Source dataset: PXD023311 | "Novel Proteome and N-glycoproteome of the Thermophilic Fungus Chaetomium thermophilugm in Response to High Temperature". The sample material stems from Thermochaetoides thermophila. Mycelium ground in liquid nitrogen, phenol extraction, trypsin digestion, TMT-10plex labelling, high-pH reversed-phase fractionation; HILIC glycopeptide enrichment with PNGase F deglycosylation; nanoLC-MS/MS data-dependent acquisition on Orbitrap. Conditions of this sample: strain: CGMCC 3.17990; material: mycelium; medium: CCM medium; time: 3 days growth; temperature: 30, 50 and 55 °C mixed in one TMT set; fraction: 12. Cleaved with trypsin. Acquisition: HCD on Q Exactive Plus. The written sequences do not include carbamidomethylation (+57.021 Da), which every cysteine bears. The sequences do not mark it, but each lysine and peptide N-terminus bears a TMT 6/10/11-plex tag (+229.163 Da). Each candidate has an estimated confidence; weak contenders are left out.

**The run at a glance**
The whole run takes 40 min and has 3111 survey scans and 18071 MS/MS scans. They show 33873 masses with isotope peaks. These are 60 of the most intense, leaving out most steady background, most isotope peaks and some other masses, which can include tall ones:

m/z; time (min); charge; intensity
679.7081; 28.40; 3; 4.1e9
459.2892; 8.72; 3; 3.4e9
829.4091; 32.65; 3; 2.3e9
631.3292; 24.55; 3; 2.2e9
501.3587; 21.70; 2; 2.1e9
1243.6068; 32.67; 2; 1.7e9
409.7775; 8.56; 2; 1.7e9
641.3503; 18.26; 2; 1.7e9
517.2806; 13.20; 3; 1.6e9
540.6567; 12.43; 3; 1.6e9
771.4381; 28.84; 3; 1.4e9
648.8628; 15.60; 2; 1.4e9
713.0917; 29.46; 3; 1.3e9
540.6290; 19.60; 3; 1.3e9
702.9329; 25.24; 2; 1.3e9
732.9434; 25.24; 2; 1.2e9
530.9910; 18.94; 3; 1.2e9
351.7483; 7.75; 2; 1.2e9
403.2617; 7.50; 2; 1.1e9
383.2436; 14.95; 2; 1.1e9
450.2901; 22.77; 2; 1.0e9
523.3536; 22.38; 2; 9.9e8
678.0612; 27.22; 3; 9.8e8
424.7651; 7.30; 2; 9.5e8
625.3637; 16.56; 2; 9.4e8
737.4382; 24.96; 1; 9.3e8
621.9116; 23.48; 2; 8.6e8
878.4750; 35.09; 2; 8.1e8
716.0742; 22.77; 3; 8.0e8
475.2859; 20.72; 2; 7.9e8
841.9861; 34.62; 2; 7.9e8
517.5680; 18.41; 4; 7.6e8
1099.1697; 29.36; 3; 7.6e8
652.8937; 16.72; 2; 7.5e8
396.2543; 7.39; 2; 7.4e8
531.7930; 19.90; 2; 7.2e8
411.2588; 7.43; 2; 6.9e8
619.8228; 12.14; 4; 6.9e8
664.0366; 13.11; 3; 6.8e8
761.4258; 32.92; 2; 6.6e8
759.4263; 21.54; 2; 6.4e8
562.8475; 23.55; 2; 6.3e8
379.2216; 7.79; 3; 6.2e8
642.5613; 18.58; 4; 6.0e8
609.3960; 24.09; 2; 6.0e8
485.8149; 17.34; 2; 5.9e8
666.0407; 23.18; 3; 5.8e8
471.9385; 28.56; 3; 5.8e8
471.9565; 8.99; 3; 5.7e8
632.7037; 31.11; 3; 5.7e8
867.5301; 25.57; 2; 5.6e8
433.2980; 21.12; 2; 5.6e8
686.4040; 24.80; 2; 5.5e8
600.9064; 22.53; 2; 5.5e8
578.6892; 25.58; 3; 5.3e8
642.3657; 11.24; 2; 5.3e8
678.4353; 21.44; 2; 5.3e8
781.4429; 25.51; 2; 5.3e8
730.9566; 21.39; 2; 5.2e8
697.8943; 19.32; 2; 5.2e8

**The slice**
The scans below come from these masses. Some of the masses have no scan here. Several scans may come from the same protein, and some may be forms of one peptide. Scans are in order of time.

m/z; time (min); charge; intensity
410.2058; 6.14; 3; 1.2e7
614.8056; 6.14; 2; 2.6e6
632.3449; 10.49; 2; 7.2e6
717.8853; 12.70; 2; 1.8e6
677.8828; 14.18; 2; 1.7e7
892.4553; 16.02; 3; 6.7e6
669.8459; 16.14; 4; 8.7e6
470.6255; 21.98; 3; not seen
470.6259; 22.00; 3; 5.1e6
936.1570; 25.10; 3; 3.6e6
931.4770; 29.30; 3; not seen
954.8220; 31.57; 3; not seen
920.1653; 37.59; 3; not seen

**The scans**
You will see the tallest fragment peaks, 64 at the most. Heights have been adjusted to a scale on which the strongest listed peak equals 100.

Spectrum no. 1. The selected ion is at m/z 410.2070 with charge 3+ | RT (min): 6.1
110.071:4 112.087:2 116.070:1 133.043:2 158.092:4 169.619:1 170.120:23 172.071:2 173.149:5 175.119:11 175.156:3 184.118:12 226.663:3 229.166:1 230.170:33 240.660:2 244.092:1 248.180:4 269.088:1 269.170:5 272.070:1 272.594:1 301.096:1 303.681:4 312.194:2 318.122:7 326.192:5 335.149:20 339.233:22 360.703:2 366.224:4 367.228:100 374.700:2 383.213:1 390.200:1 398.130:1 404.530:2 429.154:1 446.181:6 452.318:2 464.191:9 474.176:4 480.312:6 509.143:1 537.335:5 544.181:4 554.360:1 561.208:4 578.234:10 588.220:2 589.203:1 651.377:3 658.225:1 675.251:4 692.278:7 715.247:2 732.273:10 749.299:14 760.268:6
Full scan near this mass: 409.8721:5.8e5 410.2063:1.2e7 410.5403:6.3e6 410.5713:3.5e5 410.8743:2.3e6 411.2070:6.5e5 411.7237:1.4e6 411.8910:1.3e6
Assignments: y1 = 175.12, y2 = 335.15, y3 = 464.19, y4 = 578.23, y5 = 692.28, y6 = 749.30, b1 = 367.23, b1(2+) = 184.12, b2 = 480.31, b2(2+) = 240.66, b3 = 537.34, b3(2+) = 269.17, b4 = 651.38, b4(2+) = 326.19, b5(2+) = 383.21, y1-17 = 158.09, y2-17 = 318.12, y3-18 = 446.18, y4-17 = 561.21, y5-17 = 675.25, y6-17 = 732.27, b5-17(2+) = 374.70, a1 = 339.23, a2 = 452.32, precursor-17(3+) = 404.53, internal-GN = 172.07, internal-NE = 244.09, imm(H) = 110.07, imm(R-17) = 112.09, imm(C(cam)) = 133.04, intact tag = 230.17
Leading candidate: HIGNNECR - very strong

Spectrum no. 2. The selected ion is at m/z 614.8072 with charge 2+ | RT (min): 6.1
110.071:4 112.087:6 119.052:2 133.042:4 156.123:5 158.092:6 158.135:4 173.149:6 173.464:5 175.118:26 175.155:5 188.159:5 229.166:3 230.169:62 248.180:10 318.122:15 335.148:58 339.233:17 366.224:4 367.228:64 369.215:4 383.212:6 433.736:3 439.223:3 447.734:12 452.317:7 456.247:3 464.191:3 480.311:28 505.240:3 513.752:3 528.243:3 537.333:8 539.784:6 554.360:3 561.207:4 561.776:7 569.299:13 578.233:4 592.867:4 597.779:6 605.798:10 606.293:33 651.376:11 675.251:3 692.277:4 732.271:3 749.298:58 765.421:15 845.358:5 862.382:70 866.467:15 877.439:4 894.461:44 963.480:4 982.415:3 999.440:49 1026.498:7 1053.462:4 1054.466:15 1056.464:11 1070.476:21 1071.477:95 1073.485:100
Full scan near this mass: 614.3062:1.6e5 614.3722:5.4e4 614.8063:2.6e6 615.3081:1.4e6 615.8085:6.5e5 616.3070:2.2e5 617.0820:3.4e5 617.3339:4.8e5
Same neutral mass as scan 1, in a different charge state and at about the same time. Shared peaks include scan 1's b4, b5(2+), y1, y2, y3, y4, y5 and y6.
Assignments: y1 = 175.12, y2 = 335.15, y3 = 464.19, y4 = 578.23, y5 = 692.28, y6 = 749.30, y7 = 862.38, b1 = 367.23, b2 = 480.31, b3 = 537.33, b4 = 651.38, b5 = 765.42, b5(2+) = 383.21, b6 = 894.46, b6(2+) = 447.73, y1-17 = 158.09, y2-17 = 318.12, y4-17 = 561.21, y5-17 = 675.25, y6-17 = 732.27, y7-17 = 845.36, b6-17 = 877.44, b6-17(2+) = 439.22, a1 = 339.23, a2 = 452.32, a6 = 866.47, precursor-18(2+) = 605.80, precursor-17(2+) = 606.29, imm(H) = 110.07, imm(R-17) = 112.09, imm(C(cam)) = 133.04, intact tag = 230.17
Leading candidate: HIGNNECR - very strong

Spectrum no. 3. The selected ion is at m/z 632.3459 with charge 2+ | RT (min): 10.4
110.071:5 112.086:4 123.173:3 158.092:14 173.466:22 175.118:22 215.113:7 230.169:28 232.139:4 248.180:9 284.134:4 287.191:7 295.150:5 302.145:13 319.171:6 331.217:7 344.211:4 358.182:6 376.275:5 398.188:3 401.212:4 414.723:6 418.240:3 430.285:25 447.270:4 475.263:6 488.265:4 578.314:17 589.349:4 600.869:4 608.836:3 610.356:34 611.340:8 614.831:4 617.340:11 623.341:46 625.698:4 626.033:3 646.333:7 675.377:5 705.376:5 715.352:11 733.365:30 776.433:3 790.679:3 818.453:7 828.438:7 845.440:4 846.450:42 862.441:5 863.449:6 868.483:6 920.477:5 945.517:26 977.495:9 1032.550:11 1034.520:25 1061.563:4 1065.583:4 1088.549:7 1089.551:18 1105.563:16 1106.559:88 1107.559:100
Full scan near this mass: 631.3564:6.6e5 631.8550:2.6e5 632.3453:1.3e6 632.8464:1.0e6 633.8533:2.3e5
Assignments: y1 = 175.12, y2 = 232.14, y3 = 319.17, y4 = 418.24, y7 = 675.38, y9 = 863.45, y10 = 920.48, y11 = 977.50, b1 = 287.19, b2 = 344.21, b4 = 488.27, b6 = 646.33, b7 = 733.37, b8 = 846.45, b9 = 945.52, b10 = 1032.55, y1-17 = 158.09, y2-17 = 215.11, y3-17 = 302.15, y4-17 = 401.21, y9-18 = 845.44, b7-18 = 715.35, b8-18 = 828.44, a8 = 818.45, precursor-18(2+) = 623.34, imm(R-17) = 112.09, intact tag = 230.17
Leading candidate: GGGSTGSLVSGR - very strong

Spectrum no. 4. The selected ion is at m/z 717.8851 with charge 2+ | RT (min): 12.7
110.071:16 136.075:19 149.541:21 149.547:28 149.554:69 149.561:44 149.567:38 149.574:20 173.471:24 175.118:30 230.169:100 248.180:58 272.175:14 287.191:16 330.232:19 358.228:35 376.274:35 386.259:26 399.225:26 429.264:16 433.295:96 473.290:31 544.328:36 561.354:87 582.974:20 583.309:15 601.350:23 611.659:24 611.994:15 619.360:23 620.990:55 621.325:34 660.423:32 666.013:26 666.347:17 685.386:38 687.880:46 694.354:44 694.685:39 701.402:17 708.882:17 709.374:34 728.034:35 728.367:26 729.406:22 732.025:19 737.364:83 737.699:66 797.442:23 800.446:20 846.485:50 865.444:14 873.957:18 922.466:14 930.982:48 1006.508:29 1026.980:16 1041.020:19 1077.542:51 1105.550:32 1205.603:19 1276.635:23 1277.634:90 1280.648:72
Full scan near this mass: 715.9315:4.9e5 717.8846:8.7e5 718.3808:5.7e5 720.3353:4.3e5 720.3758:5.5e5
Assignments: y1 = 175.12, y10 = 1006.51, y11 = 1077.54, b1 = 358.23, b2 = 429.26, b6 = 729.41, b7 = 800.45, a1 = 330.23, precursor-18(2+) = 708.88, precursor-17(2+) = 709.37, intact tag = 230.17
Leading candidate: QAGSGVANQAFR - moderate

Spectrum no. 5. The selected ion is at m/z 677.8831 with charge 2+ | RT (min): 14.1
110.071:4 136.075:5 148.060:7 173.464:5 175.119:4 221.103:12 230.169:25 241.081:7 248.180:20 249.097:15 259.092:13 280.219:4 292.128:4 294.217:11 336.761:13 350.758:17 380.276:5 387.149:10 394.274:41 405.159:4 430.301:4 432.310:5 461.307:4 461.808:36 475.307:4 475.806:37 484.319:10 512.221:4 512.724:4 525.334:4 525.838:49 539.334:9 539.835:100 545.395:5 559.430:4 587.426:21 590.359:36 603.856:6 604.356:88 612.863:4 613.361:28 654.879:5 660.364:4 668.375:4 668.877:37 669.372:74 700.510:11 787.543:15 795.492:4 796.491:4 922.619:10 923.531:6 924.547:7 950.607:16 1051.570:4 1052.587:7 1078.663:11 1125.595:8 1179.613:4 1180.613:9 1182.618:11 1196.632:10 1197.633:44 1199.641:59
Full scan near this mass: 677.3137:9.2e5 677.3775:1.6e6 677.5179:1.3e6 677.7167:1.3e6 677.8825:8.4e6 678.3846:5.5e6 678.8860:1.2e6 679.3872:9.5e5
Assignments: y1 = 148.06, y3 = 405.16, b1 = 587.43, b2 = 700.51, b3 = 787.54, b4 = 950.61, b4(2+) = 475.81, b5 = 1078.66, b5(2+) = 539.84, b6(2+) = 604.36, y2-18 = 259.09, y3-18 = 387.15, a1 = 559.43, precursor-18(2+) = 668.88, precursor-17(2+) = 669.37, internal-YQ = 292.13, imm(Y) = 136.08, intact tag = 230.17
Leading candidate: KISYQEE - very strong

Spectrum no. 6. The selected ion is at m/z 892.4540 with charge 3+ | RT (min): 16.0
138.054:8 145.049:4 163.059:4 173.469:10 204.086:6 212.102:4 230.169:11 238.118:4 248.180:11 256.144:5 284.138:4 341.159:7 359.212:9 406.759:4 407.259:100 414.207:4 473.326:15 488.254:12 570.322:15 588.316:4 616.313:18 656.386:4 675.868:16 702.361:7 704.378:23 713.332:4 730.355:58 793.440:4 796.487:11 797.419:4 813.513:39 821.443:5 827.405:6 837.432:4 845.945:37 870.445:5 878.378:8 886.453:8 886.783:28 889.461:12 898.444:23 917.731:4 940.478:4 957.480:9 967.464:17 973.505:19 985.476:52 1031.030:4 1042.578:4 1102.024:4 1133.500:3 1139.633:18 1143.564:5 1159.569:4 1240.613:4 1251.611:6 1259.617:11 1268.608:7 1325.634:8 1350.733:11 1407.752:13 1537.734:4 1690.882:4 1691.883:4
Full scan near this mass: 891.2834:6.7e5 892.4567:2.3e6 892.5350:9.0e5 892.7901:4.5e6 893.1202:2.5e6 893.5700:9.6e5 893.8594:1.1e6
Assignments: y2 = 473.33, y5 = 813.51, y5(2+) = 407.26, y7 = 1042.58, y8 = 1139.63, y8(2+) = 570.32, y10 = 1350.73, y10(2+) = 675.87, y11 = 1407.75, y11(2+) = 704.38, y12(2+) = 797.42, y13 = 1690.88, y13(2+) = 845.95, y14(2+) = 889.46, y16(2+) = 973.51, b1 = 359.21, b2 = 488.25, b3 = 616.31, b4 = 730.36, b5 = 827.41, b6 = 898.44, b7 = 985.48, b9 = 1268.61, b10 = 1325.63, b18(2+) = 1102.02, y5-17 = 796.49, y13-17(2+) = 837.43, b4-17 = 713.33, b7-18 = 967.46, a3 = 588.32, a4 = 702.36, a6 = 870.45, a7 = 957.48, a9 = 1240.61, precursor-18(3+) = 886.45, precursor-17(3+) = 886.78, internal-NP = 212.10, internal-PW-28 = 256.14, internal-PW = 284.14, internal-PWG = 341.16, intact tag = 230.17, y13 M+1 = 1691.88
Leading candidate: EEQNPASPWGPNPNDPSRPK - very strong

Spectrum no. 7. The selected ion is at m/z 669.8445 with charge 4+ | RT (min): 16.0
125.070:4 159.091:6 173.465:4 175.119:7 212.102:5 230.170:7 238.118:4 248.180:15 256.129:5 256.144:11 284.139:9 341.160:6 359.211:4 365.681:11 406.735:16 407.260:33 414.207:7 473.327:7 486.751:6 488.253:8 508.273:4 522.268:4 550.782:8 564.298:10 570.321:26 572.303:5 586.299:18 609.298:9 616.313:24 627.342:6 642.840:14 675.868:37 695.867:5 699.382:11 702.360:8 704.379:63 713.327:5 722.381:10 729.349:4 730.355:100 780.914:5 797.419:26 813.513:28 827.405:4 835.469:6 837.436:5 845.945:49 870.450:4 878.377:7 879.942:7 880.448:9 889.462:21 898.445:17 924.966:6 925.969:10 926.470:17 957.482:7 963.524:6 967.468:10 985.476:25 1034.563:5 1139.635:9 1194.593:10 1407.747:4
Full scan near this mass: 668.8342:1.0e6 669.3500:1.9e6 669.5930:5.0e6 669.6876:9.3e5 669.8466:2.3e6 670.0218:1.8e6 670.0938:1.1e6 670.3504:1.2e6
Assignments: y2 = 473.33, y5 = 813.51, y5(2+) = 407.26, y8 = 1139.64, y8(2+) = 570.32, y9(2+) = 627.34, y10(2+) = 675.87, y11 = 1407.75, y11(2+) = 704.38, y12(2+) = 797.42, y13(2+) = 845.95, y13(3+) = 564.30, y14(2+) = 889.46, b1 = 359.21, b2 = 488.25, b3 = 616.31, b4 = 730.36, b5 = 827.41, b6 = 898.45, b7 = 985.48, y11-17(2+) = 695.87, y13-17(2+) = 837.44, b4-17 = 713.33, b7-18 = 967.47, a4 = 702.36, a6 = 870.45, a7 = 957.48, internal-NP = 212.10, internal-PAS-18 = 238.12, internal-PAS = 256.13, internal-PW-28 = 256.14, internal-PW = 284.14, internal-PWG = 341.16, imm(W) = 159.09, intact tag = 230.17
Leading candidate: EEQNPASPWGPNPNDPSRPK at M+1 - very strong

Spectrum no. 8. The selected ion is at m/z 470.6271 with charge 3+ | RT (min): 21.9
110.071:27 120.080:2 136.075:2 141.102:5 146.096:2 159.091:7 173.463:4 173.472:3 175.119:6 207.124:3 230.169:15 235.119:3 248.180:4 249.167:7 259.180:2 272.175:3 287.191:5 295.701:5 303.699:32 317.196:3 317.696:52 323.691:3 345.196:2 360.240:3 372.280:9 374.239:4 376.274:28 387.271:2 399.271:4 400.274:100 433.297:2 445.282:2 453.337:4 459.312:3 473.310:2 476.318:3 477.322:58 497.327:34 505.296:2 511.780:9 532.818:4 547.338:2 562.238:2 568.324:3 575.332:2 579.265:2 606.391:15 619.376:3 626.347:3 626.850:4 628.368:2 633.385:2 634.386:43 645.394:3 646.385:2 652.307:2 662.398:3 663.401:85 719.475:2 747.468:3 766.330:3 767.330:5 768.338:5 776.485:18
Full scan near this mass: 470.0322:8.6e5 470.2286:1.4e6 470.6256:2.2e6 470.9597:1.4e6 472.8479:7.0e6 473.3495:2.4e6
Assignments: y1 = 376.27, y2 = 477.32, y3 = 663.40, y4 = 776.49, b1 = 287.19, b2 = 400.27, b3 = 497.33, b4 = 634.39, b4(2+) = 317.70, b5 = 747.47, b5(2+) = 374.24, y2-18 = 459.31, y3-18 = 645.39, y3-17(2+) = 323.69, a2 = 372.28, a4 = 606.39, a5 = 719.48, internal-PH-28 = 207.12, internal-PH = 235.12, imm(H) = 110.07, imm(W) = 159.09, intact tag = 230.17
Leading candidate: GLPHIWTK - very strong

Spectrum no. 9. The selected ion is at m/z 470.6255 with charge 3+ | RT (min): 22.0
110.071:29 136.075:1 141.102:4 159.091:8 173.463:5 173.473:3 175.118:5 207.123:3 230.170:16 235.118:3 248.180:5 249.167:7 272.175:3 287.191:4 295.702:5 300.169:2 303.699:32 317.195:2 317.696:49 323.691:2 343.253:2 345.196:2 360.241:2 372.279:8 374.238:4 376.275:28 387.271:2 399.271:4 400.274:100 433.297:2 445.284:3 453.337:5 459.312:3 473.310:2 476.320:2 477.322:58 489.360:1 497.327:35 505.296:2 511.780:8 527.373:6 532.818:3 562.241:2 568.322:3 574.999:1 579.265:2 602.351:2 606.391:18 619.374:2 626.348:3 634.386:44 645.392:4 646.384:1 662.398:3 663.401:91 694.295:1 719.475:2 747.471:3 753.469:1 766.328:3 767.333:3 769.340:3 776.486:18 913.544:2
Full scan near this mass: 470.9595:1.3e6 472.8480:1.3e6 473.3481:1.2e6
The same precursor as scan 8 and at about the same time. The peaks in common include that scan's b4, b4(2+), b5, b5(2+), y1, y2, y3 and y4.
Assignments: y1 = 376.28, y2 = 477.32, y3 = 663.40, y4 = 776.49, y5 = 913.54, b1 = 287.19, b2 = 400.27, b3 = 497.33, b4 = 634.39, b4(2+) = 317.70, b5 = 747.47, b5(2+) = 374.24, y2-18 = 459.31, y3-18 = 645.39, y3-17(2+) = 323.69, a2 = 372.28, a4 = 606.39, a5 = 719.48, internal-PH-28 = 207.12, internal-PH = 235.12, internal-IW-28 = 272.18, internal-IW = 300.17, imm(H) = 110.07, imm(W) = 159.09, intact tag = 230.17
Leading candidate: GLPHIWTK - very strong

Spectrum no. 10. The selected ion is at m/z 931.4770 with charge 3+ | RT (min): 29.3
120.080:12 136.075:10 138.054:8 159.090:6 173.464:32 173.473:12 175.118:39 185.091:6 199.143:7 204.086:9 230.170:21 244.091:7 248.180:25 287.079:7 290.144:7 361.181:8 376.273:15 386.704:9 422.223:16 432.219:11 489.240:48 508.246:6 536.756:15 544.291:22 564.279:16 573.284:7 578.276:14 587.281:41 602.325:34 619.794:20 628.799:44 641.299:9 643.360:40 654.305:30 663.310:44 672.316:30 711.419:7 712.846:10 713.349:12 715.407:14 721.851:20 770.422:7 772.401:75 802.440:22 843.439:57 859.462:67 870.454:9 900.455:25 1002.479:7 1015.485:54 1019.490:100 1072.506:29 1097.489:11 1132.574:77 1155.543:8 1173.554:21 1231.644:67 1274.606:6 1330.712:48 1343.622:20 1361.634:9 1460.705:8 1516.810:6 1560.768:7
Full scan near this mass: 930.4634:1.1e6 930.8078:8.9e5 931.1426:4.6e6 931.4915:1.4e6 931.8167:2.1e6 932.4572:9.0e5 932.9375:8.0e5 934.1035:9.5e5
Assignments: y1 = 175.12, y2 = 290.14, y3 = 361.18, y4 = 432.22, y5 = 489.24, y6 = 602.33, y7 = 715.41, y8 = 802.44, y9 = 859.46, y10 = 1019.49, y11 = 1132.57, y12 = 1231.64, y13 = 1330.71, y15 = 1516.81, b3 = 544.29, b4 = 643.36, b5 = 772.40, b6 = 843.44, b7 = 900.46, b8 = 1015.49, b9 = 1072.51, b10 = 1173.55, b11 = 1274.61, b12 = 1361.63, b13 = 1460.71, b10-18 = 1155.54, b12-18 = 1343.62, internal-VV = 199.14, internal-QD = 244.09, intact tag = 230.17
Leading candidate: AQDVEAGDGTTSVVVICGSLLGAADR at M+2 - very strong

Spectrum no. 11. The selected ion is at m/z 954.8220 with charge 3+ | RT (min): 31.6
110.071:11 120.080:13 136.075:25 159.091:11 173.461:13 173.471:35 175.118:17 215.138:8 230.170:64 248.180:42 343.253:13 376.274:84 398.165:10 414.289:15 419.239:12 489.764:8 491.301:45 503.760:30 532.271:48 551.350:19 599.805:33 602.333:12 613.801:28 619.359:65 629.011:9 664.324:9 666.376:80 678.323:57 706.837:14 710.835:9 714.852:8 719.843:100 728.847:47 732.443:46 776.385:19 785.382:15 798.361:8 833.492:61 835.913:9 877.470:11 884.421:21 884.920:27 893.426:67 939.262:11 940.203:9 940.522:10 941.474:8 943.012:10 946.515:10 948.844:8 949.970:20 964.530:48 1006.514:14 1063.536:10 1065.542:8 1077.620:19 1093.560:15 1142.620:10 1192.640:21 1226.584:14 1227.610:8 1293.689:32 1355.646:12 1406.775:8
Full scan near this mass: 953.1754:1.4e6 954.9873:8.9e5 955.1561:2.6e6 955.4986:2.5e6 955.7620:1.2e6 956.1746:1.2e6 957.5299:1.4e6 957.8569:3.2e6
Assignments: y1 = 376.27, y2 = 491.30, y3 = 619.36, y4 = 732.44, y5 = 833.49, y6 = 964.53, y7 = 1077.62, y8 = 1192.64, y9 = 1293.69, y10 = 1406.78, b2 = 414.29, b3 = 551.35, b4 = 666.38, b6 = 877.47, b7 = 1006.51, b7(2+) = 503.76, b8 = 1063.54, b8(2+) = 532.27, b9(2+) = 613.80, b10 = 1355.65, b10(2+) = 678.32, b11(2+) = 728.85, b12(2+) = 785.38, b13(2+) = 835.91, b14(2+) = 893.43, b15(2+) = 949.97, y3-17 = 602.33, y6-18 = 946.52, b11-18(2+) = 719.84, b12-18(2+) = 776.39, b14-18(2+) = 884.42, b14-17(2+) = 884.92, internal-TI = 215.14, internal-PNEG = 398.17, imm(H) = 110.07, imm(Y) = 136.08, intact tag = 230.17
Leading candidate: AIHDPNEGYETITDLMTLQDK - very strong

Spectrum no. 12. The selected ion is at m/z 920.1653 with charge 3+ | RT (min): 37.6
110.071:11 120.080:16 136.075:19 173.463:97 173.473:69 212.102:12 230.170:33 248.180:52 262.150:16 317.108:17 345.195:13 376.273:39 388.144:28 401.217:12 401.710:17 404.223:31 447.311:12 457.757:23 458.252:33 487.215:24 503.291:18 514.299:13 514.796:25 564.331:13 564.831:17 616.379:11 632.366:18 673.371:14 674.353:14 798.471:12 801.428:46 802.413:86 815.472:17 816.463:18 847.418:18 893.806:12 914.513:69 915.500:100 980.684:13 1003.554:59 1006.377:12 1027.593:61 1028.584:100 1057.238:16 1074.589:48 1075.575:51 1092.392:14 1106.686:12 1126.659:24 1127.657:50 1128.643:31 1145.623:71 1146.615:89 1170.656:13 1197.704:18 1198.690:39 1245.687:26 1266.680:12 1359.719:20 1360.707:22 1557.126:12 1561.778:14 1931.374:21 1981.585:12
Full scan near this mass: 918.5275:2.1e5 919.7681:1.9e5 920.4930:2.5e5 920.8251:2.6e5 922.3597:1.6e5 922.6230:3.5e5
Assignments: y2 = 262.15, y4 = 404.22, y5 = 503.29, y6 = 616.38, y8 = 815.47, y10 = 1003.55, y11 = 1074.59, y12 = 1145.62, y14 = 1359.72, b1 = 345.20, b4 = 674.35, b5 = 802.41, b6 = 915.50, b7 = 1028.58, b8 = 1127.66, b9 = 1198.69, internal-SND = 317.11, internal-ASND = 388.14, intact tag = 230.17
Leading candidate: N[+0.9840]SLEQLIVASNDVAASTAQLVAASR - strong

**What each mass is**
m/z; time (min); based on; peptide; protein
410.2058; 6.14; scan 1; HIGNNECR; Uncharacterized protein (G0S106)
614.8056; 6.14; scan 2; HIGNNECR; Uncharacterized protein (G0S106)
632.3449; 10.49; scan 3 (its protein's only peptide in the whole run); GGGSTGSLVSGR; Uncharacterized protein (G0SBP0) (rests on one peptide)
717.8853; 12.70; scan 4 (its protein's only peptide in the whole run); QAGSGVANQAFR (uncertain); T-complex protein 1 subunit delta (G0SBR0), if the peptide is right (rests on one peptide)
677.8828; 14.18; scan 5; KISYQEE; Uncharacterized protein (G0S106)
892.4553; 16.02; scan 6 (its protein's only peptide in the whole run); EEQNPASPWGPNPNDPSRPK; RNA-binding protein VTS1 (G0S749) (rests on one peptide)
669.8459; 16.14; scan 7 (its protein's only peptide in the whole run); EEQNPASPWGPNPNDPSRPK at M+1; RNA-binding protein VTS1 (G0S749) (rests on one peptide)
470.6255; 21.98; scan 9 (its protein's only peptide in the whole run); GLPHIWTK; CENP-V/GFA domain-containing protein (G0SBC4) (rests on one peptide)
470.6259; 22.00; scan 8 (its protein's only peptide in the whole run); GLPHIWTK; CENP-V/GFA domain-containing protein (G0SBC4) (rests on one peptide)
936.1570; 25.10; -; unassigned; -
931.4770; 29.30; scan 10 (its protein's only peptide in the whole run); AQDVEAGDGTTSVVVICGSLLGAADR at M+2; T-complex protein 1 subunit delta (G0SBR0) (rests on one peptide)
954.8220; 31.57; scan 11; AIHDPNEGYETITDLMTLQDK; Uncharacterized protein (G0S106)
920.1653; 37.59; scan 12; N[+0.9840]SLEQLIVASNDVAASTAQLVAASR; Uncharacterized protein (G0S106)

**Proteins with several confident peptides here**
- Scans 1, 2, 5, 11 and 12: 4 peptides of Uncharacterized protein (CTHT_0011900, G0S106, Chaetomium thermophilum). These scans cover residues 150-170, 184-191, 935-959 and 1044-1050 of its 1050 residues.